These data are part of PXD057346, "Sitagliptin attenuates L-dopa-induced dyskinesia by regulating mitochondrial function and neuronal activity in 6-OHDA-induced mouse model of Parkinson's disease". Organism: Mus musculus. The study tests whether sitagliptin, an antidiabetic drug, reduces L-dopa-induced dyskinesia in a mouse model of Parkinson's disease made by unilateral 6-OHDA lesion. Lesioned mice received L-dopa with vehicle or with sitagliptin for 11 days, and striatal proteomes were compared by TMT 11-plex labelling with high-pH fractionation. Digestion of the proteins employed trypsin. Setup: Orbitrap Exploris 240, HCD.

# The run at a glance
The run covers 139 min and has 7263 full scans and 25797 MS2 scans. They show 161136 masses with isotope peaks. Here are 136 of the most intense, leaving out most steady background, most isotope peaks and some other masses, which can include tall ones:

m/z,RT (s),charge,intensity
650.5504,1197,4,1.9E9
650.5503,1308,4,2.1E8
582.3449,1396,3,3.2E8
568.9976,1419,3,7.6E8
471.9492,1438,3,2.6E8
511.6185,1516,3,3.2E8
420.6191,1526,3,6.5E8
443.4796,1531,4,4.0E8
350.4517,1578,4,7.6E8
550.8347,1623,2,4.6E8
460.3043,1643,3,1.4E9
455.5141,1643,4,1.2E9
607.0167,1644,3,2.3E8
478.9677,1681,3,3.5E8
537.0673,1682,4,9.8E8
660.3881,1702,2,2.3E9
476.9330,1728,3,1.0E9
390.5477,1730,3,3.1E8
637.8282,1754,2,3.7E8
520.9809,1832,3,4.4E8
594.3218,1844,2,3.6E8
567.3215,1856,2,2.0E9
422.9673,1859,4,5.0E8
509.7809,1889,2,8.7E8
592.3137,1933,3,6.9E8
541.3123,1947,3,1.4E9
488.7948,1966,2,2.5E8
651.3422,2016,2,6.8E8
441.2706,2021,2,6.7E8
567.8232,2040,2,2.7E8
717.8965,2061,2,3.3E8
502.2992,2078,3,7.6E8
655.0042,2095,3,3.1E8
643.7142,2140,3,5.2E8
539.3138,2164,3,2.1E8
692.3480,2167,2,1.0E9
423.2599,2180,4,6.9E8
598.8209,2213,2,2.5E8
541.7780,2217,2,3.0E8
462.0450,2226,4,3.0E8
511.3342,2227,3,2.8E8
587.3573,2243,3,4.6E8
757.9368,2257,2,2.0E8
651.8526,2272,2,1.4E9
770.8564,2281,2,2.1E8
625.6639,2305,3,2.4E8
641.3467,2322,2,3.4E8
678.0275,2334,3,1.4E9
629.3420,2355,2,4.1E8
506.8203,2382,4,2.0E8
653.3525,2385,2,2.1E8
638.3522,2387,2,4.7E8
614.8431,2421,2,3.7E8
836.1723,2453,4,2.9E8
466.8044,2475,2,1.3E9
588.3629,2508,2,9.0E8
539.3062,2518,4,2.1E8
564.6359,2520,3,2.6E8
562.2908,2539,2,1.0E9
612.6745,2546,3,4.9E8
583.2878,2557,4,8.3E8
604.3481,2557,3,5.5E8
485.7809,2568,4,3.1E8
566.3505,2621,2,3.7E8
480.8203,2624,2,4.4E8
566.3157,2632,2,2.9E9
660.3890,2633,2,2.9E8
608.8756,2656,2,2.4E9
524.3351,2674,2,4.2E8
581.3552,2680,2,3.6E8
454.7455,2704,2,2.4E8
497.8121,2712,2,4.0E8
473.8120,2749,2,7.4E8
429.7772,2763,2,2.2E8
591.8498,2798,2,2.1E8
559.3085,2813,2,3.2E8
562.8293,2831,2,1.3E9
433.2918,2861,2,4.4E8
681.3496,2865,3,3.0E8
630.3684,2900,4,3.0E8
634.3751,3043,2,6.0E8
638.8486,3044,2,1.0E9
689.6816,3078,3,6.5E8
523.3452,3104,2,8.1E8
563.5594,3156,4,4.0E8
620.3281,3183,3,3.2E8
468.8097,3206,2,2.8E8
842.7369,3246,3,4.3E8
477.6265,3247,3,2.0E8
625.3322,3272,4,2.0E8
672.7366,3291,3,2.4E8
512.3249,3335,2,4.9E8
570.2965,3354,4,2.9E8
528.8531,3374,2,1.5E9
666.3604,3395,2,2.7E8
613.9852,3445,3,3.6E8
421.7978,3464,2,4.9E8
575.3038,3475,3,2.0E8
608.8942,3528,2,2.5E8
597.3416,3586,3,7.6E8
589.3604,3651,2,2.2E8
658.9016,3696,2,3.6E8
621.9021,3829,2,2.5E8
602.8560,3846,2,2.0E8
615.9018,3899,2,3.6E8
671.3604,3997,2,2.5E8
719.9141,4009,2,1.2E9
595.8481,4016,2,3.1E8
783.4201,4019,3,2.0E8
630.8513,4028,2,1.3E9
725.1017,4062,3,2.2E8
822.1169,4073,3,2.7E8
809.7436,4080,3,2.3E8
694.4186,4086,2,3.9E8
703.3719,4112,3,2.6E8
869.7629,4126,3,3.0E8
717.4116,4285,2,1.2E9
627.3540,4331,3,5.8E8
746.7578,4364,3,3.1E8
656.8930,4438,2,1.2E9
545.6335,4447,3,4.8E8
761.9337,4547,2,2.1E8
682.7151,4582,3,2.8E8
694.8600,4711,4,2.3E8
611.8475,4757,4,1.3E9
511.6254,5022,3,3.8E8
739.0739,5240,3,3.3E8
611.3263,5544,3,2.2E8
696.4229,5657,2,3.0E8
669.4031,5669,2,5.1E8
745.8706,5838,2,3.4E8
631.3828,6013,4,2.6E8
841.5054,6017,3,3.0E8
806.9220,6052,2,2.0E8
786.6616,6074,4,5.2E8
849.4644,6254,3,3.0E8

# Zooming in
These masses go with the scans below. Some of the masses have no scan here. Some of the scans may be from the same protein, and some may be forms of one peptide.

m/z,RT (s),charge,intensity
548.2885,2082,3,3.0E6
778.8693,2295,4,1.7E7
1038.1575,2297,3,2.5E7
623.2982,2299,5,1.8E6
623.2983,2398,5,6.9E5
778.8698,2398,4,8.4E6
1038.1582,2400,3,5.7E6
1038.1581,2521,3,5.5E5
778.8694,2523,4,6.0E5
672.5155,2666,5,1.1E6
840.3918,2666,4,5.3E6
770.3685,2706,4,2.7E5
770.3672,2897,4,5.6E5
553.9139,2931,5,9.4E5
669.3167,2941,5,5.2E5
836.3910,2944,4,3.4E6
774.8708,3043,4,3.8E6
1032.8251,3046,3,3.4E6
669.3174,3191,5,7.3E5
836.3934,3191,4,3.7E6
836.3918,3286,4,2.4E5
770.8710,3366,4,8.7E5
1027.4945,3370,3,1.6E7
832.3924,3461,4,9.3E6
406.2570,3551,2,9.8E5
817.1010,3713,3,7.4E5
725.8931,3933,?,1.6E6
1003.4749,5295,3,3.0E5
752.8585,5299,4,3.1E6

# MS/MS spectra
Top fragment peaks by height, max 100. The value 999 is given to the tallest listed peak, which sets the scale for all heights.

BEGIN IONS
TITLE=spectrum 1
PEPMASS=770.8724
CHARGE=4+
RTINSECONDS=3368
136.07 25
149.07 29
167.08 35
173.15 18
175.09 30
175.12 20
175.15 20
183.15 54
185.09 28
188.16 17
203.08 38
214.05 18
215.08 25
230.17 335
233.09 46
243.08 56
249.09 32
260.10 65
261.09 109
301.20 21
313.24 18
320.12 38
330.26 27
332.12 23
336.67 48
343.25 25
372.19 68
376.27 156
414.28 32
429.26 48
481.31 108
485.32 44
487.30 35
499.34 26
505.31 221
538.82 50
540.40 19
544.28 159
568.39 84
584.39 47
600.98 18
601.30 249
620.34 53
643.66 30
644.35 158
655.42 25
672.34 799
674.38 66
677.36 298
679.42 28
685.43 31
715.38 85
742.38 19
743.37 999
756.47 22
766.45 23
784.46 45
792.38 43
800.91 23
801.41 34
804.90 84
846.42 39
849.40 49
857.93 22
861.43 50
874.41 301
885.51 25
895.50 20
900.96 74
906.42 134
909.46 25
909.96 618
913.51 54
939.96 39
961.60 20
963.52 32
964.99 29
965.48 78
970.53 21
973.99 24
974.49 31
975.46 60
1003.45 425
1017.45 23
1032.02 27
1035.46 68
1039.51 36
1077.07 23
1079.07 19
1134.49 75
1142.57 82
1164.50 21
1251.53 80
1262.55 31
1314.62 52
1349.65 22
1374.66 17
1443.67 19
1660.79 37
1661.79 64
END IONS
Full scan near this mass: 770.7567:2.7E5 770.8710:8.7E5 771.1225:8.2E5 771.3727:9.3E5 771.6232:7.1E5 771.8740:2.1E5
Best hit: (+229.16)-AQDGAAMEMQPLK(+229.16)SEEGGDGDEK(+229.16) 99%
Explained peaks: 175.09: int AM-CO, 203.08: int AM, 230.17: whole tag, 233.09: int ME-CO, 243.08: int ME-H2O, 260.10: int MQ, 261.09: int ME, 301.20: b1, 332.12: int AME, 376.27: y1, 429.26: b2, 487.30: y2-H2O, 505.31: y2, 544.28: b3, 568.39: int PLK(+229.16), 601.30: b4, 620.34: y3, 644.35: a5, 655.42: int PLK(+229.16)S, 672.34: b5, 677.36: y4, 715.38: a6, 743.37: b6, 784.46: int PLK(+229.16)SE, 792.38: y5, 804.90: y11^2, 846.42: a7, 849.40: y6, 861.43: y12^2, 874.41: b7, 900.96: y13-H2O^2, 906.42: y7, 909.96: y13^2, 913.51: int PLK(+229.16)SEE, 964.99: y14-H2O^2, 965.48: y14-NH3^2, 973.99: y14^2, 974.49: y14^2 13C, 975.46: a8, 1003.45: b8, 1017.45: y8-H2O, 1035.46: y8, 1039.51: y15^2, 1134.49: b9, 1164.50: y9, 1251.53: y10, 1262.55: b10

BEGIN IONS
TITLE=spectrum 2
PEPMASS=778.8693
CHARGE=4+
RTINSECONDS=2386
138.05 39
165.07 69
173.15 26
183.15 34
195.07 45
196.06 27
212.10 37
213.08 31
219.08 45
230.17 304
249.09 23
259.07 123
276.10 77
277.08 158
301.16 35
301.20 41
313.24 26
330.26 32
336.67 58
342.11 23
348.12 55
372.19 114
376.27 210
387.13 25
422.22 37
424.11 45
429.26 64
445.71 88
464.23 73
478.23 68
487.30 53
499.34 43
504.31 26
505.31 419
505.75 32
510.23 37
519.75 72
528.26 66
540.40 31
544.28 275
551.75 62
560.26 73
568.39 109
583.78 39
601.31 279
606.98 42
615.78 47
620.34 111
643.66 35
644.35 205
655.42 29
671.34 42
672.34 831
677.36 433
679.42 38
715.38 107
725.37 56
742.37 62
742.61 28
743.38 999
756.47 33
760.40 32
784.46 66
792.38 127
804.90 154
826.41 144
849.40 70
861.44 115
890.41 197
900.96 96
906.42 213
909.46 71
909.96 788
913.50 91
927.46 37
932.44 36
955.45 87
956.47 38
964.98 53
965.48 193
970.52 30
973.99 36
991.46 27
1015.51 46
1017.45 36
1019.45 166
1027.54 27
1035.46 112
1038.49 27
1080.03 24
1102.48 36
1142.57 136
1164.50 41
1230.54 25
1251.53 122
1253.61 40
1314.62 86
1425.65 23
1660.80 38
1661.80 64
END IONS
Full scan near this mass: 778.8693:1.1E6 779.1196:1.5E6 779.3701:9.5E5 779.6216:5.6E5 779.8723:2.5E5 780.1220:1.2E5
Relative to scan 1, the neutral mass is about 31.99 Da heavier. Shared peaks include scan 1's y7, y8, y9, y10, y11^2, y12^2, y13^2 and y14^2.
Best hit: (+229.16)-AQDGAAM(+15.99)EM(+15.99)QPLK(+229.16)SEEGGDGDEK(+229.16) 99%
Explained peaks: 219.08: int AM(+15.99), 230.17: whole tag, 249.09: int M(+15.99)E-CO, 259.07: int M(+15.99)E-H2O, 276.10: int M(+15.99)Q, 277.08: int M(+15.99)E, 301.20: b1, 348.12: int AM(+15.99)E, 376.27: y1, 424.11: int M(+15.99)EM(+15.99), 429.26: b2, 487.30: y2-H2O, 505.31: y2, 544.28: b3, 568.39: int PLK(+229.16), 601.31: b4, 606.98: y13^3, 620.34: y3, 644.35: a5, 655.42: int PLK(+229.16)S, 672.34: b5, 677.36: y4, 715.38: a6, 725.37: b6-H2O, 743.38: b6, 784.46: int PLK(+229.16)SE, 792.38: y5, 804.90: y11^2, 826.41: b7-CH4SO, 849.40: y6, 861.44: y12^2, 890.41: b7, 900.96: y13-H2O^2, 906.42: y7, 909.96: y13^2, 913.50: int PLK(+229.16)SEE, 955.45: b8-CH4SO, 964.98: y14-H2O^2, 965.48: y14-NH3^2, 973.99: y14^2, 991.46: a8, 1017.45: y8-H2O, 1019.45: b8, 1035.46: y8, 1102.48: b9-CH4SO, 1164.50: y9, 1230.54: b10-CH4SO, 1251.53: y10

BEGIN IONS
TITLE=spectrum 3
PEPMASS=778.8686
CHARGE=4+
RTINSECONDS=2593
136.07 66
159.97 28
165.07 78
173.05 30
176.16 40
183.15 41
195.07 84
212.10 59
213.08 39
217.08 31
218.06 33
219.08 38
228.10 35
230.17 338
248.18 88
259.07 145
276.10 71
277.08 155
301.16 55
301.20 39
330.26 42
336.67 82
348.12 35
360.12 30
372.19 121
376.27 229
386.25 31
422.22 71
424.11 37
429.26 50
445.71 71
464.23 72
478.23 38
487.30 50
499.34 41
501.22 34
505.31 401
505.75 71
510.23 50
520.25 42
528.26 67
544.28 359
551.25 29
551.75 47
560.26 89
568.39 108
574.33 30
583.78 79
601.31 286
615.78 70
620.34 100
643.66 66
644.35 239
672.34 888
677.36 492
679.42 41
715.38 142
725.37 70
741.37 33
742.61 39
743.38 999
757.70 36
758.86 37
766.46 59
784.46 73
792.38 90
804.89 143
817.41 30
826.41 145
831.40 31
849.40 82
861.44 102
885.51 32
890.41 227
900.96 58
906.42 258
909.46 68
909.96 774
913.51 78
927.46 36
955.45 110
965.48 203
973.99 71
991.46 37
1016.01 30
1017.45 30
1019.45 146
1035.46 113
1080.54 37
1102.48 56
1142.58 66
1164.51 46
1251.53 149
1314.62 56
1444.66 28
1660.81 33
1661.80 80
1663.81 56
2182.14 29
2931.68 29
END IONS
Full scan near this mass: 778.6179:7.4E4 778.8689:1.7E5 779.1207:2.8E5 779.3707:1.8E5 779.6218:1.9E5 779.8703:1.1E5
Same precursor as scan 2, but 3 min later. Recurring here: that scan's y7, y8, y9, y10, y11^2, y12^2, y13^2 and y14^2.
Best hit: (+229.16)-AQDGAAM(+15.99)EM(+15.99)QPLK(+229.16)SEEGGDGDEK(+229.16) 99%
Explained peaks: 173.05: int DG, 217.08: int SE, 219.08: int AM(+15.99), 230.17: whole tag, 259.07: int M(+15.99)E-H2O, 276.10: int M(+15.99)Q, 277.08: int M(+15.99)E, 301.20: b1, 348.12: int AM(+15.99)E, 376.27: y1, 424.11: int M(+15.99)EM(+15.99), 429.26: b2, 487.30: y2-H2O, 505.31: y2, 544.28: b3, 568.39: int PLK(+229.16), 574.33: int K(+229.16)SE, 601.31: b4, 620.34: y3, 644.35: a5, 672.34: b5, 677.36: y4, 715.38: a6, 725.37: b6-H2O, 743.38: b6, 784.46: int PLK(+229.16)SE, 792.38: y5, 804.89: y11^2, 826.41: b7-CH4SO, 831.40: y6-H2O, 849.40: y6, 861.44: y12^2, 890.41: b7, 900.96: y13-H2O^2, 906.42: y7, 909.96: y13^2, 913.51: int PLK(+229.16)SEE, 955.45: b8-CH4SO, 965.48: y14-NH3^2, 973.99: y14^2, 991.46: a8, 1017.45: y8-H2O, 1019.45: b8, 1035.46: y8, 1102.48: b9-CH4SO, 1164.51: y9, 1251.53: y10

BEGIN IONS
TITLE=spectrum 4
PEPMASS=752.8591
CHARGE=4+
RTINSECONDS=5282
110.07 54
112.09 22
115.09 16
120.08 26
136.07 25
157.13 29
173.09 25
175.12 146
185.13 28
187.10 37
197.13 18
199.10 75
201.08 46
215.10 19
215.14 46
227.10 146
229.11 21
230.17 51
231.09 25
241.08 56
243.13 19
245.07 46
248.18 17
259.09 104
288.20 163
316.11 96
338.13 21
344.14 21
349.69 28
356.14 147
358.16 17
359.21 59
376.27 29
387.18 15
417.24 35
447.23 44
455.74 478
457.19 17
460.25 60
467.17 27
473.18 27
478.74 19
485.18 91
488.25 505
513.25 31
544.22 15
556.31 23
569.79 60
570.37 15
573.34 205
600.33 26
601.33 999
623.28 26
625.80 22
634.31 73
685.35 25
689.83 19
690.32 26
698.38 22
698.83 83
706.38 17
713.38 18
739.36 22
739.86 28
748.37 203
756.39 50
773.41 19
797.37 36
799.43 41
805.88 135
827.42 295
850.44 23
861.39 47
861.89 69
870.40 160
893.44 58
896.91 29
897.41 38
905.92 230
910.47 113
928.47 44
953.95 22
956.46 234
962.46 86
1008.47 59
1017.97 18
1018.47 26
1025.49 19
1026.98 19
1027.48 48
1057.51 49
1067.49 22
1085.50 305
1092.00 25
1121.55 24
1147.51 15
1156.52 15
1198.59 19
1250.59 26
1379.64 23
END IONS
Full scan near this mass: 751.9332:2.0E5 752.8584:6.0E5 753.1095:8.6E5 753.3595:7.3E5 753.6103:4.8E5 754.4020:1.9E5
Best hit: (+229.16)-EEIPEEELAEDVEEIDHAERELR 99%
Explained peaks: 110.07: immonium H, 112.09: immonium R-NH3, 157.13: int LA-CO, 173.09: int AE-CO, 175.12: y1, 185.13: int LA, 187.10: int DV-CO, 199.10: int PE-CO, 201.08: int AE, 215.10: int DV, 215.14: int EI-CO, 227.10: int PE, 229.11: int VE, 230.17: whole tag, 231.09: int EE-CO, 241.08: int EE-H2O, 243.13: int EI, 245.07: int ED, 259.09: int EE, 288.20: y2, 316.11: int AED, 338.13: int PEE-H2O, 344.14: int EDV, 356.14: int PEE, 358.16: int VEE, 359.21: b1, 417.24: y3, 447.23: y7-NH3^2, 455.74: y7^2, 460.25: a2, 473.18: int EDVE, 485.18: int PEEE, 488.25: b2, 513.25: y8^2, 556.31: y4-NH3, 569.79: y9^2, 573.34: y4, 601.33: b3, 625.80: y10-NH3^2, 634.31: y10^2, 685.35: y5-NH3, 689.83: y11-H2O^2, 690.32: y11-NH3^2, 698.38: b4, 698.83: y11^2, 739.36: y12-H2O^2, 739.86: y12-NH3^2, 748.37: y12^2, 756.39: y6-NH3, 773.41: y6, 797.37: y13-NH3^2, 799.43: a5, 805.88: y13^2, 827.42: b5, 861.39: y14-H2O^2, 861.89: y14-NH3^2, 870.40: y14^2, 893.44: y7-NH3, 896.91: y15-H2O^2, 897.41: y15-NH3^2, 905.92: y15^2, 910.47: y7, 928.47: a6, 953.95: y16-NH3^2, 956.46: b6, 962.46: y16^2, 1008.47: y8-NH3, 1017.97: y17-H2O^2, 1018.47: y17-NH3^2, 1025.49: y8, 1026.98: y17^2, 1057.51: a7, 1067.49: b7-H2O, 1085.50: b7, 1121.55: y9-NH3, 1147.51: y19-NH3^2, 1198.59: b8, 1250.59: y10-NH3, 1379.64: y11-NH3

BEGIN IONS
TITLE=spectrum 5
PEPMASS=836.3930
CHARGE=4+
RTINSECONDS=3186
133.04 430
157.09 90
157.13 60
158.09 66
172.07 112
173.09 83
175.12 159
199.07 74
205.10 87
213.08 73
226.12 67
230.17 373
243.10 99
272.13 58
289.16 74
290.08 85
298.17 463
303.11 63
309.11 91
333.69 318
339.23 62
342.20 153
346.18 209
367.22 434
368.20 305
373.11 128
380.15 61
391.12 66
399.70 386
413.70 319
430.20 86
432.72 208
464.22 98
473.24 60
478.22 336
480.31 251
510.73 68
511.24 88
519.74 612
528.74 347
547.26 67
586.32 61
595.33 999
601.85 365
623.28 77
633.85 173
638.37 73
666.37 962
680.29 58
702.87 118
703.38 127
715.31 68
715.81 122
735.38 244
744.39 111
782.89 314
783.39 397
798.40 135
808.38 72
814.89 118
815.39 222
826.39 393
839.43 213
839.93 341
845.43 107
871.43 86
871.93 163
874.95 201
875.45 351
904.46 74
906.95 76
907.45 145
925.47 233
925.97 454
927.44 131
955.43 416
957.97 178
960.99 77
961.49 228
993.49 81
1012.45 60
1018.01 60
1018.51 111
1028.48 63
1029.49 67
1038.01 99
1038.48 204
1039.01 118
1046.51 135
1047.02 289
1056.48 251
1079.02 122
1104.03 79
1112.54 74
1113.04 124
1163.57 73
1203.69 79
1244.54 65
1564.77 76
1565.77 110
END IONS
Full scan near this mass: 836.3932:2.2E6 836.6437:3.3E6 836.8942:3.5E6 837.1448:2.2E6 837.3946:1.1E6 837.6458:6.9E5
Best hit: (+229.16)-HLDAC(+57.02)ETMGNATAIC(+57.02)SDK(+229.16)TGTLTM(+15.99)NR 99%
Explained peaks: 133.04: immonium C(cam), 158.09: y1-NH3, 172.07: int GN, 173.09: int AT, 175.12: y1, 230.17: whole tag, 243.10: int GNA, 272.13: y2-NH3, 289.16: y2, 290.08: int C(+57.02)E, 298.17: b3^2, 303.11: int MGN, 333.69: b4^2, 339.23: a1, 367.22: b1, 373.11: int C(+57.02)ET-H2O, 391.12: int C(+57.02)ET, 413.70: b5^2, 473.24: y4-CH4SO, 478.22: b6^2, 480.31: b2, 519.74: b7-H2O^2, 528.74: b7^2, 586.32: y5-CH4SO, 595.33: b3, 601.85: y9-CH4SO^2, 633.85: y9^2, 638.37: a4, 666.37: b4, 715.31: b11^2, 744.39: y7-CH4SO, 782.89: y12-CH4SO^2, 783.39: y12-CH4SO^2 13C, 798.40: a5, 808.38: y7, 814.89: y12^2, 815.39: y12^2 13C, 826.39: b5, 839.43: y13-CH4SO^2, 839.93: y13-CH4SO^2 13C, 845.43: y8-CH4SO, 871.43: y13^2, 871.93: y13^2 13C, 874.95: y14-CH4SO^2, 875.45: y14-CH4SO^2 13C, 906.95: y14^2, 907.45: y14^2 13C, 927.44: a6, 955.43: b6, 1028.48: a7, 1029.49: a7 13C, 1038.48: b7-H2O, 1056.48: b7, 1244.54: b9, 1564.77: y12-CH4SO, 1565.77: y12-CH4SO 13C

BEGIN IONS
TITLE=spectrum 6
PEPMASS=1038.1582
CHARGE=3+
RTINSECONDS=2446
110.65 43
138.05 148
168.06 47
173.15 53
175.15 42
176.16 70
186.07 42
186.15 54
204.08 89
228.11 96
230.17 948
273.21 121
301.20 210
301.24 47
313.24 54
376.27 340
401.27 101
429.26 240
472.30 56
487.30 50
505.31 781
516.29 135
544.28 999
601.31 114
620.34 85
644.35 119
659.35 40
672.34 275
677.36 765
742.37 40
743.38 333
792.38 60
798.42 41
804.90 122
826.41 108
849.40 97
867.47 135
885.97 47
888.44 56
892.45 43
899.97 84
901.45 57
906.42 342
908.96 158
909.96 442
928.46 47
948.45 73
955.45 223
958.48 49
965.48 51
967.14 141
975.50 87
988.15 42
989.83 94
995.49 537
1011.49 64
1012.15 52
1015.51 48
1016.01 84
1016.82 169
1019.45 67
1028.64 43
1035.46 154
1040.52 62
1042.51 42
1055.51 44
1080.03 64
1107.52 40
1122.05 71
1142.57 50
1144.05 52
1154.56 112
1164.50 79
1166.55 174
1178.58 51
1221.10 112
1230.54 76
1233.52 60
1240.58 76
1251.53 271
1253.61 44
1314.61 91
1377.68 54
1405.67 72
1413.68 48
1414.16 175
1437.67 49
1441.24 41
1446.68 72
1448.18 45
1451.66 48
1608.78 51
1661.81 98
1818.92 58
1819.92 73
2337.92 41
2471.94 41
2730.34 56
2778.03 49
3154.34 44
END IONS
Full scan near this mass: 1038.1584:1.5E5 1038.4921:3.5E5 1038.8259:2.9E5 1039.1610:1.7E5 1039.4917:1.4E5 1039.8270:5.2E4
The same neutral mass as scan 2, in a different charge state. The peaks in common include scan 2's y5, y6, y7, y8, y9, y10, y11^2 and y13^2.
Best hit: (+229.16)-AQDGAAM(+15.99)EM(+15.99)QPLK(+229.16)SEEGGDGDEK(+229.16) 99%
Explained peaks: 230.17: whole tag, 273.21: a1, 301.20: b1, 376.27: y1, 401.27: a2, 429.26: b2, 487.30: y2-H2O, 505.31: y2, 516.29: a3, 544.28: b3, 601.31: b4, 620.34: y3, 644.35: a5, 659.35: y4-H2O, 672.34: b5, 677.36: y4, 743.38: b6, 792.38: y5, 804.90: y11^2, 826.41: b7-CH4SO, 849.40: y6, 901.45: y13-NH3^2, 906.42: y7, 909.96: y13^2, 955.45: b8-CH4SO, 965.48: y14-NH3^2, 1016.82: precursor-CH4SO^3, 1019.45: b8, 1035.46: y8, 1164.50: y9, 1230.54: b10-CH4SO, 1233.52: y10-H2O, 1251.53: y10, 1608.78: y11, 1818.92: y13, 1819.92: y13 13C

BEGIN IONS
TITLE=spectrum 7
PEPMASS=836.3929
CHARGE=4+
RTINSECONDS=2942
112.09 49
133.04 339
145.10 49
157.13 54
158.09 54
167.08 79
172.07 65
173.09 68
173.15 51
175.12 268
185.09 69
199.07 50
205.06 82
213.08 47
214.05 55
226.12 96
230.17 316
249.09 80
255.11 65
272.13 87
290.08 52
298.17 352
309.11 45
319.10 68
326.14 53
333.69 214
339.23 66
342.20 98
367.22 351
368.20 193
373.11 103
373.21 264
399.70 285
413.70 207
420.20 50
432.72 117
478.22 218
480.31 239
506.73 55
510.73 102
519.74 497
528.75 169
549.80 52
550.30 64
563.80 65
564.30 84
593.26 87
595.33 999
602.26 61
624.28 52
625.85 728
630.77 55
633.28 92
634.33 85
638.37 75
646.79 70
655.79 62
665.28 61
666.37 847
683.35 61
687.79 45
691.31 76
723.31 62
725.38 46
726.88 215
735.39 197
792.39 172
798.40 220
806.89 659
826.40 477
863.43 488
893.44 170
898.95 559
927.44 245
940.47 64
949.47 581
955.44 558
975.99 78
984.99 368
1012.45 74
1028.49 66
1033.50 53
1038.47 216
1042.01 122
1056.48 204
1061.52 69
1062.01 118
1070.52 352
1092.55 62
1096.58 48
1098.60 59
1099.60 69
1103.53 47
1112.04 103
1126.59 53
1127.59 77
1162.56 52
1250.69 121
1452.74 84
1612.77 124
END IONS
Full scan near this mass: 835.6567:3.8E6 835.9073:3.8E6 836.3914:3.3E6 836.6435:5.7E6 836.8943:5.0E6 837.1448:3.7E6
The same precursor as scan 5, but 4 min earlier. A modification may sit on another residue here, which would move the fragments between the two sites. Recurring here: that scan's b4^2, b5, b5^2, b6, b6^2, b7, b7^2 and y1.
Best hit: (+229.16)-HLDAC(+57.02)ETM(+15.99)GNATAIC(+57.02)SDK(+229.16)TGTLTMNR 99%
Explained peaks: 112.09: immonium R-NH3, 133.04: immonium C(cam), 145.10: int AT-CO, 158.09: y1-NH3, 172.07: int GN, 173.09: int AT, 175.12: y1, 205.06: int M(+15.99)G, 230.17: whole tag, 249.09: int TM(+15.99), 272.13: y2-NH3, 290.08: int C(+57.02)E, 298.17: b3^2, 319.10: int M(+15.99)GN, 333.69: b4^2, 339.23: a1, 367.22: b1, 413.70: b5^2, 420.20: y3, 478.22: b6^2, 480.31: b2, 519.74: b7-H2O^2, 528.75: b7^2, 593.26: b8-H2O^2, 595.33: b3, 602.26: b8^2, 625.85: y9^2, 630.77: b9^2, 634.33: y5, 638.37: a4, 666.37: b4, 687.79: b10^2, 723.31: b11^2, 726.88: y11^2, 792.39: y7, 798.40: a5, 806.89: y12^2, 826.40: b5, 863.43: y13^2, 893.44: y8, 898.95: y14^2, 927.44: a6, 940.47: y15-H2O^2, 949.47: y15^2, 955.44: b6, 975.99: y16-H2O^2, 984.99: y16^2, 1028.49: a7, 1033.50: y17-NH3^2, 1038.47: b7-H2O, 1042.01: y17^2, 1056.48: b7, 1061.52: y18-H2O^2, 1062.01: y18-NH3^2, 1070.52: y18^2, 1250.69: y9, 1452.74: y11, 1612.77: y12

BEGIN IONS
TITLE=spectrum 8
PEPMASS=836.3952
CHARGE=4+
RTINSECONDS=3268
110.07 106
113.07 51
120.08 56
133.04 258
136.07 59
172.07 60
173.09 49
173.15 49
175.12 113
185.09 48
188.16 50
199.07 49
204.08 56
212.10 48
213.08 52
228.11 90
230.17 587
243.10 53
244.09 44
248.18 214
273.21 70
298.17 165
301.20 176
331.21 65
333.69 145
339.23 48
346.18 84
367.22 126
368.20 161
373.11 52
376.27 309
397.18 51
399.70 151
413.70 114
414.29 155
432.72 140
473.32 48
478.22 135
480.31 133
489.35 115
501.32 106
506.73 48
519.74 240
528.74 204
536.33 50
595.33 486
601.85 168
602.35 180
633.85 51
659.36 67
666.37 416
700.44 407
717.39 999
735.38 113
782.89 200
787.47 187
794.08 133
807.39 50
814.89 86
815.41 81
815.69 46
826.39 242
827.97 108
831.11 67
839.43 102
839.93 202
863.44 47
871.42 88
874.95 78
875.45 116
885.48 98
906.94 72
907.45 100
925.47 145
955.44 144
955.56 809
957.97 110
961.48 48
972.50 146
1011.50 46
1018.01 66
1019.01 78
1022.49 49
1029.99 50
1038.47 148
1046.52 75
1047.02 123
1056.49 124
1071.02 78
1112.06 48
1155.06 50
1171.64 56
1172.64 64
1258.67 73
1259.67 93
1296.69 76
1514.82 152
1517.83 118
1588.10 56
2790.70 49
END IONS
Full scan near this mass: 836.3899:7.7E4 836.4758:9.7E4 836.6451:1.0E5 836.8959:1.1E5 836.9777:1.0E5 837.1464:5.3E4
Same precursor as scan 5. Shared peaks include scan 5's b6^2, b7, b7^2, y1, y9^2, y12^2, y13^2 and y14^2.
Best hit: (+229.16)-HLDAC(+57.02)ETMGNATAIC(+57.02)SDK(+229.16)TGTLTM(+15.99)NR 90%
Explained peaks: 110.07: immonium H, 133.04: immonium C(cam), 175.12: y1, 230.17: whole tag, 243.10: int GNA, 298.17: b3^2, 333.69: b4^2, 339.23: a1, 367.22: b1, 413.70: b5^2, 478.22: b6^2, 480.31: b2, 519.74: b7-H2O^2, 528.74: b7^2, 595.33: b3, 601.85: y9-CH4SO^2, 602.35: y9-CH4SO^2 13C, 633.85: y9^2, 666.37: b4, 782.89: y12-CH4SO^2, 814.89: y12^2, 826.39: b5, 839.43: y13-CH4SO^2, 839.93: y13-CH4SO^2 13C, 871.42: y13^2, 874.95: y14-CH4SO^2, 875.45: y14-CH4SO^2 13C, 906.94: y14^2, 907.45: y14^2 13C, 955.44: b6, 1038.47: b7-H2O, 1056.49: b7

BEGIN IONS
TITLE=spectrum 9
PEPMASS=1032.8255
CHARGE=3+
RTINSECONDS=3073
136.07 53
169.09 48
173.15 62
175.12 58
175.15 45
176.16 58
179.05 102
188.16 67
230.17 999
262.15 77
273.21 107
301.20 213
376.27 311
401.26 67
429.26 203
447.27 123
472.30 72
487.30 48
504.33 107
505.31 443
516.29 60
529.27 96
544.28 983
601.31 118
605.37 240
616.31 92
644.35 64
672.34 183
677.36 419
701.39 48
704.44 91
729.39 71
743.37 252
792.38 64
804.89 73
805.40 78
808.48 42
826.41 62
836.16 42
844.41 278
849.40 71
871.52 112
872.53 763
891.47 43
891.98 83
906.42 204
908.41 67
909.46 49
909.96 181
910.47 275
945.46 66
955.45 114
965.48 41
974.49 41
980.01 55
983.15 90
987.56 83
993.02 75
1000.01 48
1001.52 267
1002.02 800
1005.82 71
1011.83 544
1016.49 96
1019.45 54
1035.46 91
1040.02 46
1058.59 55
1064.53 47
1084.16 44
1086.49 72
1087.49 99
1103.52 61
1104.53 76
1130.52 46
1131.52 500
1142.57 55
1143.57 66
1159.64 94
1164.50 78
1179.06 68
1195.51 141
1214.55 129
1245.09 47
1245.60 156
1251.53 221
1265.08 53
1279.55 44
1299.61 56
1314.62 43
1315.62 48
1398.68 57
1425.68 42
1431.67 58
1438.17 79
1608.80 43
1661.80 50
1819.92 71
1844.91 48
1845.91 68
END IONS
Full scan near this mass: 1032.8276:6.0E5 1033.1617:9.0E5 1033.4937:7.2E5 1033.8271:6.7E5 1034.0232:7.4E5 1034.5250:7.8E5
Against scan 3, the neutral mass is about 15.99 Da lighter. The peaks in common include scan 3's y5, y6, y7, y8, y9, y10, y11^2 and y13^2.
Best hit: (+229.16)-AQDGAAM(+15.99)EMQPLK(+229.16)SEEGGDGDEK(+229.16) 95%
Explained peaks: 230.17: whole tag, 273.21: a1, 301.20: b1, 376.27: y1, 401.26: a2, 429.26: b2, 487.30: y2-H2O, 505.31: y2, 516.29: a3, 544.28: b3, 601.31: b4, 644.35: a5, 672.34: b5, 677.36: y4, 743.37: b6, 792.38: y5, 804.89: y11^2, 805.40: y11^2 13C, 826.41: b7-CH4SO, 849.40: y6, 906.42: y7, 909.96: y13^2, 910.47: y13^2 13C, 955.45: b8-CH4SO, 965.48: y14-NH3^2, 1019.45: b8, 1035.46: y8, 1086.49: b9-CH4SO, 1164.50: y9, 1214.55: b10-CH4SO, 1251.53: y10, 1608.80: y11

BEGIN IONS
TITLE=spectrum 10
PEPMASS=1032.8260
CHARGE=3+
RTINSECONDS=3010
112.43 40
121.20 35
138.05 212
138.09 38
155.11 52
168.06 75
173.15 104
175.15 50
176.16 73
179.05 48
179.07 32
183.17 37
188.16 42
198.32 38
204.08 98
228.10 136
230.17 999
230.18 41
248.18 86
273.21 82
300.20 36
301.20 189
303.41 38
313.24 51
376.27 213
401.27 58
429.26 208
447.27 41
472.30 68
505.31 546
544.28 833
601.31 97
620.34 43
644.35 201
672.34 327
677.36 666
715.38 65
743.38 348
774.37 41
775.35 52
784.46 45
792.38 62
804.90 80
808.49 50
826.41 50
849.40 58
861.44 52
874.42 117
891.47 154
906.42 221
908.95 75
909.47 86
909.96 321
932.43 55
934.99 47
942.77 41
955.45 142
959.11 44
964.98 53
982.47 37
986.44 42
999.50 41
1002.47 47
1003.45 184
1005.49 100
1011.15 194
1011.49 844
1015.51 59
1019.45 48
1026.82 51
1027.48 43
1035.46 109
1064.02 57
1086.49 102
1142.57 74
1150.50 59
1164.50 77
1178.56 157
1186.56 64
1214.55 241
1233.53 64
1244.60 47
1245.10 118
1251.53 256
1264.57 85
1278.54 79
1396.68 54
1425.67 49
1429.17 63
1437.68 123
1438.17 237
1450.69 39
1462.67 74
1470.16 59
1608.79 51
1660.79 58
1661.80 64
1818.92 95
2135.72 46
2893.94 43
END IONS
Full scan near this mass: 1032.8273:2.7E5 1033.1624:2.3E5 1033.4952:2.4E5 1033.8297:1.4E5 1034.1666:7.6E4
Same precursor as scan 9. A modification may sit on another residue here, which would move the fragments between the two sites. Shared peaks include that scan's y6, y7, y8, y9, y10, y11, y11^2 and y13^2.
Best hit: (+229.16)-AQDGAAMEM(+15.99)QPLK(+229.16)SEEGGDGDEK(+229.16) 98%
Explained peaks: 230.17: whole tag, 273.21: a1, 301.20: b1, 376.27: y1, 401.27: a2, 429.26: b2, 505.31: y2, 544.28: b3, 601.31: b4, 620.34: y3, 644.35: a5, 672.34: b5, 677.36: y4, 715.38: a6, 743.38: b6, 774.37: y5-H2O, 775.35: y5-NH3, 784.46: int PLK(+229.16)SE, 792.38: y5, 804.90: y11^2, 849.40: y6, 861.44: y12^2, 874.42: b7, 906.42: y7, 909.96: y13^2, 964.98: y14-H2O^2, 1003.45: b8, 1011.49: precursor-CH4SO^3, 1026.82: precursor-H2O^3, 1035.46: y8, 1086.49: b9-CH4SO, 1150.50: b9, 1164.50: y9, 1214.55: b10-CH4SO, 1233.53: y10-H2O, 1251.53: y10, 1278.54: b10, 1608.79: y11, 1818.92: y13

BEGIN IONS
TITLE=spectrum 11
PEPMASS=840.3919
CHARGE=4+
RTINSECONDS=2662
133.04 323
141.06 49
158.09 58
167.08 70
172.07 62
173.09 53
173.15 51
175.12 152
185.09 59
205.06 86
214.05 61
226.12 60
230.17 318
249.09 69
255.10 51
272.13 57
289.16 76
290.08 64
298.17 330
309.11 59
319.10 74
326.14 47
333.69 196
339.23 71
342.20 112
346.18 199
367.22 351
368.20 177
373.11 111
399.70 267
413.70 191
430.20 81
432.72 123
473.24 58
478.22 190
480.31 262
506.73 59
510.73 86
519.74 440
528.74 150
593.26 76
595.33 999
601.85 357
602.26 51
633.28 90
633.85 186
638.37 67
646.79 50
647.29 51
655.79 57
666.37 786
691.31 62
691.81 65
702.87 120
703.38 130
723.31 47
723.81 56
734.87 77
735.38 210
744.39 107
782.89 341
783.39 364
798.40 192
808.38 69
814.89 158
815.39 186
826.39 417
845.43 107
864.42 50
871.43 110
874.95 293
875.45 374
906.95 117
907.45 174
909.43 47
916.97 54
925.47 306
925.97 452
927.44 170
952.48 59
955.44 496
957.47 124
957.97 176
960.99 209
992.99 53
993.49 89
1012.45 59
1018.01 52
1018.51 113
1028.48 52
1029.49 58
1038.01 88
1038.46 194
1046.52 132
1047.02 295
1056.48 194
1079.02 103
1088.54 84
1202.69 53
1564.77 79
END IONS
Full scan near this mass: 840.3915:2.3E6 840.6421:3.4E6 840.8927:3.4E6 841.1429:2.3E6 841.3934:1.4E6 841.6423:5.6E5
Relative to scan 8, this peptide measures about 15.99 Da heavier. Recurring here: scan 8's b6^2, b7, b7^2, y1, y9^2, y12^2, y13^2 and y14^2.
Best hit: (+229.16)-HLDAC(+57.02)ETM(+15.99)GNATAIC(+57.02)SDK(+229.16)TGTLTM(+15.99)NR 99%
Explained peaks: 133.04: immonium C(cam), 158.09: y1-NH3, 172.07: int GN, 173.09: int AT, 175.12: y1, 205.06: int M(+15.99)G, 230.17: whole tag, 249.09: int TM(+15.99), 272.13: y2-NH3, 289.16: y2, 290.08: int C(+57.02)E, 298.17: b3^2, 319.10: int M(+15.99)GN, 333.69: b4^2, 339.23: a1, 367.22: b1, 413.70: b5^2, 473.24: y4-CH4SO, 478.22: b6^2, 480.31: b2, 519.74: b7-H2O^2, 528.74: b7^2, 593.26: b8-H2O^2, 595.33: b3, 601.85: y9-CH4SO^2, 602.26: b8^2, 633.85: y9^2, 638.37: a4, 666.37: b4, 691.81: y23^4, 702.87: y11-CH4SO^2, 703.38: y11-CH4SO^2 13C, 723.31: b11^2, 723.81: b11^2 13C, 734.87: y11^2, 744.39: y7-CH4SO, 782.89: y12-CH4SO^2, 783.39: y12-CH4SO^2 13C, 798.40: a5, 808.38: y7, 814.89: y12^2, 815.39: y12^2 13C, 826.39: b5, 845.43: y8-CH4SO, 871.43: y13^2, 874.95: y14-CH4SO^2, 875.45: y14-CH4SO^2 13C, 906.95: y14^2, 907.45: y14^2 13C, 909.43: y8, 925.47: y15-CH4SO^2, 925.97: y15-CH4SO^2 13C, 927.44: a6, 955.44: b6, 957.47: y15^2, 957.97: y15^2 13C, 960.99: y16-CH4SO^2, 992.99: y16^2, 993.49: y16^2 13C, 1028.48: a7, 1029.49: a7 13C, 1038.46: b7-H2O, 1056.48: b7, 1202.69: y9-CH4SO, 1564.77: y12-CH4SO

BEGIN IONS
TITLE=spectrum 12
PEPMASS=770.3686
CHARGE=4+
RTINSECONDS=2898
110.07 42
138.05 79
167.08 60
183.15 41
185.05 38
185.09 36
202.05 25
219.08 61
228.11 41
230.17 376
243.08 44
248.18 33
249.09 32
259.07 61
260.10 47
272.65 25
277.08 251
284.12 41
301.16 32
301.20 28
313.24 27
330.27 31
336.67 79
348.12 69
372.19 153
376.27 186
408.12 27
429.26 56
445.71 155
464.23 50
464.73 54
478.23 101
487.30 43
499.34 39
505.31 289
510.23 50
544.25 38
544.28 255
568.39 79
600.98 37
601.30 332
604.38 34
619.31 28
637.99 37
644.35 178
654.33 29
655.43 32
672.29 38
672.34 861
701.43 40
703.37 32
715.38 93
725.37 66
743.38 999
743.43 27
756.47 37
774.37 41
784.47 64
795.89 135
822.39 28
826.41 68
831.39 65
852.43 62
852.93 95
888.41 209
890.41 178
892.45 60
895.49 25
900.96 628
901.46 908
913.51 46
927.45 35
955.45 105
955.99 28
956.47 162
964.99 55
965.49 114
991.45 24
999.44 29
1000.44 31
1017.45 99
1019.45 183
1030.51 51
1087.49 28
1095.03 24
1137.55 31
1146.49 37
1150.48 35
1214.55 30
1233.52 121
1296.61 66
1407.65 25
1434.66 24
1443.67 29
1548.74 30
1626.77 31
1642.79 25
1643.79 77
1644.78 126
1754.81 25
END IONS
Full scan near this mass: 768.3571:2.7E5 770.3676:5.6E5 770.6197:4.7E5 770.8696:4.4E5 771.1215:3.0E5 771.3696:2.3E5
Best hit: (+229.16)-AQDGAAM(+15.99)EMQPLK(+229.16)SEEGGD(-18.01)GDEK(+229.16) 45%; or (+229.16)-AQDGAAM(+15.99)EMQPLK(+229.16)SEEGGDGD(-18.01)EK(+229.16) 45%
Same sequence; the site is what is uncertain.
Explained peaks, assuming the first: 219.08: int AM(+15.99), 230.17: whole tag, 249.09: int M(+15.99)E-CO, 259.07: int M(+15.99)E-H2O, 260.10: int MQ, 277.08: int M(+15.99)E, 301.20: b1, 348.12: int AM(+15.99)E, 376.27: y1, 408.12: int M(+15.99)EM, 429.26: b2, 487.30: y2-H2O, 505.31: y2, 544.28: b3, 568.39: int PLK(+229.16), 600.98: y13^3, 601.30: b4, 644.35: a5, 654.33: b5-H2O, 655.43: int PLK(+229.16)S, 672.34: b5, 703.37: int K(+229.16)SEE, 715.38: a6, 725.37: b6-H2O, 743.38: b6, 774.37: y5, 784.47: int PLK(+229.16)SE, 795.89: y11^2, 826.41: b7-CH4SO, 831.39: y6, 852.43: y12^2, 852.93: y12^2 13C, 888.41: y7, 890.41: b7, 900.96: y13^2, 901.46: y13^2 13C, 913.51: int PLK(+229.16)SEE, 955.45: b8-CH4SO, 955.99: y14-H2O^2, 956.47: y14-NH3^2, 964.99: y14^2, 965.49: y14^2 13C, 991.45: a8, 999.44: y8-H2O, 1000.44: y8-H2O 13C, 1017.45: y8, 1019.45: b8, 1030.51: y15^2, 1095.03: y16^2, 1146.49: y9, 1150.48: b9, 1214.55: b10-CH4SO, 1233.52: y10

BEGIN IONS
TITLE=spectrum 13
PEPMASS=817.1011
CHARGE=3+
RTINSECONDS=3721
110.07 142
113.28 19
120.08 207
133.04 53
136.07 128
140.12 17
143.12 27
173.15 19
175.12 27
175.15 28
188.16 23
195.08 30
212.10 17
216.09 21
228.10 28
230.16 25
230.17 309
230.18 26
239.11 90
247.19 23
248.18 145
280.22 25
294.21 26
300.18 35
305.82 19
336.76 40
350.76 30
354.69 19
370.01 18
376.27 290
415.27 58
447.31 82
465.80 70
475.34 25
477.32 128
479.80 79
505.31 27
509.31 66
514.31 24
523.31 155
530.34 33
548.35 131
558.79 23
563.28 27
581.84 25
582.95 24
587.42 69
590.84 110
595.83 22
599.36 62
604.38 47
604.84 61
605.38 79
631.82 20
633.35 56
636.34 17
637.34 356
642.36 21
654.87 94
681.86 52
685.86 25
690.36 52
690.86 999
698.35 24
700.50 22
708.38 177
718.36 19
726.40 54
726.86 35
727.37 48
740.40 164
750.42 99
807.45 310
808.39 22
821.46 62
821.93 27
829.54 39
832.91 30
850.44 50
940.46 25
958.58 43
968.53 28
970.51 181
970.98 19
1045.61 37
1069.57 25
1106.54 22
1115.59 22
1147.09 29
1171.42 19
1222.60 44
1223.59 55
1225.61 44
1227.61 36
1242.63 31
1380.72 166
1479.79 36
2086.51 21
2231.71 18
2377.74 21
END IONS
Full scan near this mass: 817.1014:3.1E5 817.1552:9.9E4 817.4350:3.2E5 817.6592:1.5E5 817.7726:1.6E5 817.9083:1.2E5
Best hit: (+229.16)-K(+229.16)IQ(+0.98)ESYGDVYGIC(+57.02)TK(+229.16) 99%
Explained peaks: 133.04: immonium C(cam), 136.07: immonium Y, 230.16: y2-H2O^2, 230.17: whole tag, 294.21: b1^2, 350.76: b2^2, 376.27: y1, 415.27: b3^2, 477.32: y2, 479.80: b4^2, 514.31: b5-H2O^2, 523.31: b5^2, 587.42: b1, 595.83: b6-H2O^2, 604.84: b6^2, 633.35: b7^2, 637.34: y3, 681.86: b8-H2O^2, 690.86: b8^2, 700.50: b2, 740.40: b9^2, 750.42: y4, 807.45: y5, 821.93: b10^2, 829.54: b3, 850.44: b11^2, 958.58: b4, 970.51: y6, 1045.61: b5, 1069.57: y7, 1380.72: b8, 1479.79: b9

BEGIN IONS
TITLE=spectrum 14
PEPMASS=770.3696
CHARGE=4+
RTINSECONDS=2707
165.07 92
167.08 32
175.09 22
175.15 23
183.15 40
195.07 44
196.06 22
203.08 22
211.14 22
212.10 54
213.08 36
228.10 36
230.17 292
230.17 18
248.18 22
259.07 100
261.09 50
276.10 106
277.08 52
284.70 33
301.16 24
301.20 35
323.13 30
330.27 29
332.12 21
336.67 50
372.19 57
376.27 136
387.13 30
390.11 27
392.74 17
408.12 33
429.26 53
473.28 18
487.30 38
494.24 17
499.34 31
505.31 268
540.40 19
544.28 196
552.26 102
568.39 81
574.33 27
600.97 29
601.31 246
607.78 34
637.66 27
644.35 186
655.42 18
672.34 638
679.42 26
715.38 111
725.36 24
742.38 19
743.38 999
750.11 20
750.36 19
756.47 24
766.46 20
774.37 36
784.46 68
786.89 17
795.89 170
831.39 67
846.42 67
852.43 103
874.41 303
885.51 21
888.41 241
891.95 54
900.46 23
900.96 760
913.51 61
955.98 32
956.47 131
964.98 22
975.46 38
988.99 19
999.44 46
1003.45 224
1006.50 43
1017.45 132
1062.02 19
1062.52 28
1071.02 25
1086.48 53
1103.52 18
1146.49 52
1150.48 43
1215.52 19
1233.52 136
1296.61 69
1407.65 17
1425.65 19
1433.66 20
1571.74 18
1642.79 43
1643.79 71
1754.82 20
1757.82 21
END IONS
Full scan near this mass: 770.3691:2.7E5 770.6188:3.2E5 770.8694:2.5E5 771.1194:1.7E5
Best hit: (+229.16)-AQDGAAMEM(+15.99)QPLK(+229.16)SEEGGD(-18.01)GDEK(+229.16) 45%; or (+229.16)-AQDGAAMEM(+15.99)QPLK(+229.16)SEEGGDGD(-18.01)EK(+229.16) 45%
Same sequence; the site is what is uncertain.
Explained peaks, assuming the first: 175.09: int AM-CO, 183.15: int PL-CO, 203.08: int AM, 211.14: int PL, 230.17: whole tag, 259.07: int EM(+15.99)-H2O, 261.09: int ME, 276.10: int M(+15.99)Q, 277.08: int EM(+15.99), 301.20: b1, 332.12: int AME, 376.27: y1, 390.11: int MEM(+15.99)-H2O, 408.12: int MEM(+15.99), 429.26: b2, 487.30: y2-H2O, 505.31: y2, 544.28: b3, 568.39: int PLK(+229.16), 574.33: int K(+229.16)SE, 600.97: y13^3, 601.31: b4, 644.35: a5, 655.42: int PLK(+229.16)S, 672.34: b5, 715.38: a6, 725.36: b6-H2O, 743.38: b6, 774.37: y5, 784.46: int PLK(+229.16)SE, 786.89: y11-H2O^2, 795.89: y11^2, 831.39: y6, 846.42: a7, 852.43: y12^2, 874.41: b7, 888.41: y7, 891.95: y13-H2O^2, 900.96: y13^2, 913.51: int PLK(+229.16)SEE, 955.98: y14-H2O^2, 956.47: y14-NH3^2, 964.98: y14^2, 975.46: a8, 999.44: y8-H2O, 1003.45: b8, 1017.45: y8, 1146.49: y9, 1150.48: b9, 1215.52: y10-H2O, 1233.52: y10

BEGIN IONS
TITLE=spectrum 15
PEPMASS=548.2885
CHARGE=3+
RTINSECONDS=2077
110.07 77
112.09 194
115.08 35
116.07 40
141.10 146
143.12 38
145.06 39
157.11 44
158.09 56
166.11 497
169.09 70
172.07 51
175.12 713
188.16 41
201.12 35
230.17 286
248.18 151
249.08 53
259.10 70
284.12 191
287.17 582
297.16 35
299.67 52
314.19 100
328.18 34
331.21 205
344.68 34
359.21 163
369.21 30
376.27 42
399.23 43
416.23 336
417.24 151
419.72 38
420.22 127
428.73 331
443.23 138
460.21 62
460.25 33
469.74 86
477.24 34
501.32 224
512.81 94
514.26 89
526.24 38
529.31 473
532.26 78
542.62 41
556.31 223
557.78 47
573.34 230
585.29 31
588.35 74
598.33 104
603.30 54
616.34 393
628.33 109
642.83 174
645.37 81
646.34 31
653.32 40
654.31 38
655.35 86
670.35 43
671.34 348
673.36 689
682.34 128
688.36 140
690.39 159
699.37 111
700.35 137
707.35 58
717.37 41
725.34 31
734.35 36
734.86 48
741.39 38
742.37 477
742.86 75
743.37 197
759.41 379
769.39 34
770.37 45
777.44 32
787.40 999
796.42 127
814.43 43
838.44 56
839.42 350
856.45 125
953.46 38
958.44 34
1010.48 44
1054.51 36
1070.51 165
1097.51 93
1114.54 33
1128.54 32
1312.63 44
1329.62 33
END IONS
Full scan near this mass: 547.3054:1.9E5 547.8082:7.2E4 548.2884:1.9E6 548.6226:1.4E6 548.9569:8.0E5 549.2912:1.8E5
Best hit: (+229.16)-EGLSGNPADLERR 99%
Explained peaks: 112.09: immonium R-NH3, 141.10: int PA-CO, 145.06: int SG, 157.11: y1-H2O, 158.09: y1-NH3, 166.11: y2^2, 169.09: int PA, 172.07: int GN, 175.12: y1, 201.12: int LS, 230.17: whole tag, 259.10: int SGN, 284.12: int PAD, 287.17: y4^2, 314.19: y2-NH3, 331.21: y2, 344.68: y5^2, 359.21: b1, 399.23: int LER, 416.23: b2, 419.72: y7-H2O^2, 420.22: y7-NH3^2, 428.73: y7^2, 443.23: y3-NH3, 460.25: y3, 477.24: y8-NH3^2, 501.32: a3, 514.26: y9^2, 526.24: int PADLE, 529.31: b3, 542.62: precursor-NH3^3, 556.31: y4-NH3, 557.78: y10^2, 573.34: y4, 588.35: a4, 598.33: b4-H2O, 616.34: b4, 642.83: y12^2, 645.37: a5, 655.35: b5-H2O, 670.35: y5-H2O, 671.34: y5-NH3, 673.36: b5, 682.34: int PADLER, 688.36: y5, 734.86: b12^2, 741.39: y6-H2O, 742.37: y6-NH3, 759.41: y6, 769.39: b6-H2O, 770.37: b6-NH3, 787.40: b6, 838.44: y7-H2O, 839.42: y7-NH3, 856.45: y7, 953.46: y8-NH3, 1010.48: y9-NH3, 1070.51: b9, 1097.51: y10-NH3, 1114.54: y10, 1312.63: b11

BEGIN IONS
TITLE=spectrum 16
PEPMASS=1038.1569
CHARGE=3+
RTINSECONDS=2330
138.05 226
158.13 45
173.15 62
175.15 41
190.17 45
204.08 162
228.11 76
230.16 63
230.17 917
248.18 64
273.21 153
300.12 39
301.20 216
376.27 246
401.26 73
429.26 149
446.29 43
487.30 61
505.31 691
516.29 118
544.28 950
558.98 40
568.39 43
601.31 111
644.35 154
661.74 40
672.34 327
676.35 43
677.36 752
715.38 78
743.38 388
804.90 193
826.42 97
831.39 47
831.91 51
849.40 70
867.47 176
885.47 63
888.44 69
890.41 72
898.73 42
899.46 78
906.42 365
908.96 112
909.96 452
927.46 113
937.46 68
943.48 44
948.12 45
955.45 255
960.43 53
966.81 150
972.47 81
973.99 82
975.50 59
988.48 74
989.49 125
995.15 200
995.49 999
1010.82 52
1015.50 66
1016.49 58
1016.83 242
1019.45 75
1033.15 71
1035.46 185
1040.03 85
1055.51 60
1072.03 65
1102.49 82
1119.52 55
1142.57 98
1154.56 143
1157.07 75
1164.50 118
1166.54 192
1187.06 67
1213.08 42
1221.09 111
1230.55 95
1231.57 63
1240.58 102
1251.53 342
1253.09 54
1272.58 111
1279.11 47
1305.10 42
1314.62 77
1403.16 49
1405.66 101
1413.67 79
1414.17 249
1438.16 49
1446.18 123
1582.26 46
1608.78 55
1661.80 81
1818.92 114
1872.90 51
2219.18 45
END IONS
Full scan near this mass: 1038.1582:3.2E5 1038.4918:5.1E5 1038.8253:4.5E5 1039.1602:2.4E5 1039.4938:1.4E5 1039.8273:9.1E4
Same neutral mass as scan 2, at another charge. Shared peaks include scan 2's y6, y7, y8, y9, y10, y11^2, y13^2 and y14^2.
Best hit: (+229.16)-AQDGAAM(+15.99)EM(+15.99)QPLK(+229.16)SEEGGDGDEK(+229.16) 99%
Explained peaks: 230.17: whole tag, 273.21: a1, 301.20: b1, 376.27: y1, 401.26: a2, 429.26: b2, 487.30: y2-H2O, 505.31: y2, 516.29: a3, 544.28: b3, 568.39: int PLK(+229.16), 601.31: b4, 644.35: a5, 672.34: b5, 677.36: y4, 715.38: a6, 743.38: b6, 804.90: y11^2, 826.42: b7-CH4SO, 831.39: y6-H2O, 849.40: y6, 890.41: b7, 906.42: y7, 909.96: y13^2, 955.45: b8-CH4SO, 973.99: y14^2, 1016.83: precursor-CH4SO^3, 1019.45: b8, 1035.46: y8, 1102.49: b9-CH4SO, 1164.50: y9, 1230.55: b10-CH4SO, 1251.53: y10, 1608.78: y11, 1818.92: y13

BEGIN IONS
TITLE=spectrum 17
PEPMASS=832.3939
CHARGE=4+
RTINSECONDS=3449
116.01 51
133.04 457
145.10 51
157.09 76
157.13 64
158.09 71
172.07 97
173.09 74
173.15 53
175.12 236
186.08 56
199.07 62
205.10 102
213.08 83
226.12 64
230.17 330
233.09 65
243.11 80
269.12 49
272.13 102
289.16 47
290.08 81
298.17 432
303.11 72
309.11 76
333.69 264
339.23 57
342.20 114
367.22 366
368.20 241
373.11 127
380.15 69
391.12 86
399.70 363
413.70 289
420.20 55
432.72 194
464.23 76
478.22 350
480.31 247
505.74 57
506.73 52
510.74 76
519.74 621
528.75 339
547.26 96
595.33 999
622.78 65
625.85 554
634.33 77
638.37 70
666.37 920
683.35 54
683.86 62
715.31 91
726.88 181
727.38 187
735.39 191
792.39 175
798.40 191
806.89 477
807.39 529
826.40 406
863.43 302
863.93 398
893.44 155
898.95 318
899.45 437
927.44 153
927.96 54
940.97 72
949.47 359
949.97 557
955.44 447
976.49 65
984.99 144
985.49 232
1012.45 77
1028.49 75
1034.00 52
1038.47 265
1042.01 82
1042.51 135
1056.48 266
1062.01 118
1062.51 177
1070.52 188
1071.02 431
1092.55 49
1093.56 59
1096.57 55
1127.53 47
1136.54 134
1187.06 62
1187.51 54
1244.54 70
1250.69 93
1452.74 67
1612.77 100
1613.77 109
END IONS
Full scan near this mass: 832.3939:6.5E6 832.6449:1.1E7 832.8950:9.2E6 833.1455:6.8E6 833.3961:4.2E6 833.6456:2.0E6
Compared with scan 7, the neutral mass is about 16.00 Da lighter. Recurring here: that scan's y12, y12^2, y13^2, y14^2, y15^2, y16^2, y17^2 and y18^2. Moved by the same mass, divided by the ion's charge: scan 7's b9^2 to 622.78, b11^2 to 715.31.
Best hit: (+229.16)-HLDAC(+57.02)ETMGNATAIC(+57.02)SDK(+229.16)TGTLTMNR 99%
Explained peaks: 133.04: immonium C(cam), 145.10: int AT-CO, 158.09: y1-NH3, 172.07: int GN, 173.09: int AT, 175.12: y1, 186.08: int NA, 205.10: int TM-CO, 230.17: whole tag, 233.09: int TM, 243.11: int GNA, 272.13: y2-NH3, 289.16: y2, 290.08: int C(+57.02)E, 298.17: b3^2, 303.11: int MGN, 333.69: b4^2, 339.23: a1, 367.22: b1, 373.11: int C(+57.02)ET-H2O, 391.12: int C(+57.02)ET, 413.70: b5^2, 420.20: y3, 478.22: b6^2, 480.31: b2, 519.74: b7-H2O^2, 528.75: b7^2, 595.33: b3, 622.78: b9^2, 625.85: y9^2, 634.33: y5, 638.37: a4, 666.37: b4, 715.31: b11^2, 726.88: y11^2, 727.38: y11^2 13C, 792.39: y7, 798.40: a5, 806.89: y12^2, 807.39: y12^2 13C, 826.40: b5, 863.43: y13^2, 863.93: y13^2 13C, 893.44: y8, 898.95: y14^2, 899.45: y14^2 13C, 927.44: a6, 940.97: y15-NH3^2, 949.47: y15^2, 949.97: y15^2 13C, 955.44: b6, 976.49: y16-NH3^2, 984.99: y16^2, 985.49: y16^2 13C, 1028.49: a7, 1038.47: b7-H2O, 1042.01: y17^2, 1042.51: y17^2 13C, 1056.48: b7, 1062.01: y18-NH3^2, 1062.51: y18-NH3^2 13C, 1070.52: y18^2, 1071.02: y18^2 13C, 1127.53: y19-NH3^2, 1187.51: b8, 1244.54: b9, 1250.69: y9, 1452.74: y11, 1612.77: y12, 1613.77: y12 13C

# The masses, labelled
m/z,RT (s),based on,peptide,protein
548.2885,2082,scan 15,(+229.16)-EGLSGNPADLERR,Atp2b1
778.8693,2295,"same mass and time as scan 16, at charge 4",(+229.16)-AQDGAAM(+15.99)EM(+15.99)QPLK(+229.16)SEEGGDGDEK(+229.16),Atp2b1
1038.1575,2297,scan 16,(+229.16)-AQDGAAM(+15.99)EM(+15.99)QPLK(+229.16)SEEGGDGDEK(+229.16),Atp2b1
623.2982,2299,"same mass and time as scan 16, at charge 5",(+229.16)-AQDGAAM(+15.99)EM(+15.99)QPLK(+229.16)SEEGGDGDEK(+229.16),Atp2b1
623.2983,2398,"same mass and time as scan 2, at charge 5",(+229.16)-AQDGAAM(+15.99)EM(+15.99)QPLK(+229.16)SEEGGDGDEK(+229.16),Atp2b1
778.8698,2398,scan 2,(+229.16)-AQDGAAM(+15.99)EM(+15.99)QPLK(+229.16)SEEGGDGDEK(+229.16),Atp2b1
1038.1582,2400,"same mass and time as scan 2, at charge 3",(+229.16)-AQDGAAM(+15.99)EM(+15.99)QPLK(+229.16)SEEGGDGDEK(+229.16),Atp2b1
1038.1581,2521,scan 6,(+229.16)-AQDGAAM(+15.99)EM(+15.99)QPLK(+229.16)SEEGGDGDEK(+229.16),Atp2b1
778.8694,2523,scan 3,(+229.16)-AQDGAAM(+15.99)EM(+15.99)QPLK(+229.16)SEEGGDGDEK(+229.16),Atp2b1
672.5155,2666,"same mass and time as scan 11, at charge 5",(+229.16)-HLDAC(+57.02)ETM(+15.99)GNATAIC(+57.02)SDK(+229.16)TGTLTM(+15.99)NR,Atp2b1 (or a close relative)
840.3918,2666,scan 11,(+229.16)-HLDAC(+57.02)ETM(+15.99)GNATAIC(+57.02)SDK(+229.16)TGTLTM(+15.99)NR,Atp2b1 (or a close relative)
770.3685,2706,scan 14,(+229.16)-AQDGAAMEM(+15.99)QPLK(+229.16)SEEGGD(-18.01)GDEK(+229.16) (site uncertain),Atp2b1
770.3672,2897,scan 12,(+229.16)-AQDGAAM(+15.99)EMQPLK(+229.16)SEEGGD(-18.01)GDEK(+229.16) (site uncertain),Atp2b1
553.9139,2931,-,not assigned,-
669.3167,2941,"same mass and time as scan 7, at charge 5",(+229.16)-HLDAC(+57.02)ETM(+15.99)GNATAIC(+57.02)SDK(+229.16)TGTLTMNR,Atp2b1 (or a close relative)
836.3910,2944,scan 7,(+229.16)-HLDAC(+57.02)ETM(+15.99)GNATAIC(+57.02)SDK(+229.16)TGTLTMNR,Atp2b1 (or a close relative)
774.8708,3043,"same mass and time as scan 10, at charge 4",(+229.16)-AQDGAAMEM(+15.99)QPLK(+229.16)SEEGGDGDEK(+229.16),Atp2b1
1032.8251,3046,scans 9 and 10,(+229.16)-AQDGAAMEM(+15.99)QPLK(+229.16)SEEGGDGDEK(+229.16),Atp2b1
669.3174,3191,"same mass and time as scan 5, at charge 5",(+229.16)-HLDAC(+57.02)ETMGNATAIC(+57.02)SDK(+229.16)TGTLTM(+15.99)NR,Atp2b1 (or a close relative)
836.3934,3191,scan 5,(+229.16)-HLDAC(+57.02)ETMGNATAIC(+57.02)SDK(+229.16)TGTLTM(+15.99)NR,Atp2b1 (or a close relative)
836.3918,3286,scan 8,(+229.16)-HLDAC(+57.02)ETMGNATAIC(+57.02)SDK(+229.16)TGTLTM(+15.99)NR,Atp2b1 (or a close relative)
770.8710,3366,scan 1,(+229.16)-AQDGAAMEMQPLK(+229.16)SEEGGDGDEK(+229.16),Atp2b1
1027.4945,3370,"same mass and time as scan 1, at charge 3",(+229.16)-AQDGAAMEMQPLK(+229.16)SEEGGDGDEK(+229.16),Atp2b1
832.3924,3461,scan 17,(+229.16)-HLDAC(+57.02)ETMGNATAIC(+57.02)SDK(+229.16)TGTLTMNR,Atp2b1 (or a close relative)
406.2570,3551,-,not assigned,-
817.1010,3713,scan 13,(+229.16)-K(+229.16)IQ(+0.98)ESYGDVYGIC(+57.02)TK(+229.16),Atp2b1
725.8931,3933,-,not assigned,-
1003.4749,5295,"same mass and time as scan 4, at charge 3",(+229.16)-EEIPEEELAEDVEEIDHAERELR,Atp2b1
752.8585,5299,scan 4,(+229.16)-EEIPEEELAEDVEEIDHAERELR,Atp2b1

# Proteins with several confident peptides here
- Scans 1, 2, 3, 4, 5, 6, 7, 8, 9, 10, 11, 12, 13, 14, 15, 16 and 17: 5 peptides of Plasma membrane calcium-transporting ATPase 1 (Atp2b1, G5E829). These scans cover residues 48-62, 69-81, 325-347, 459-484 and 1079-1101 of its 1220 residues. 1 of the peptides could also come from a close relative.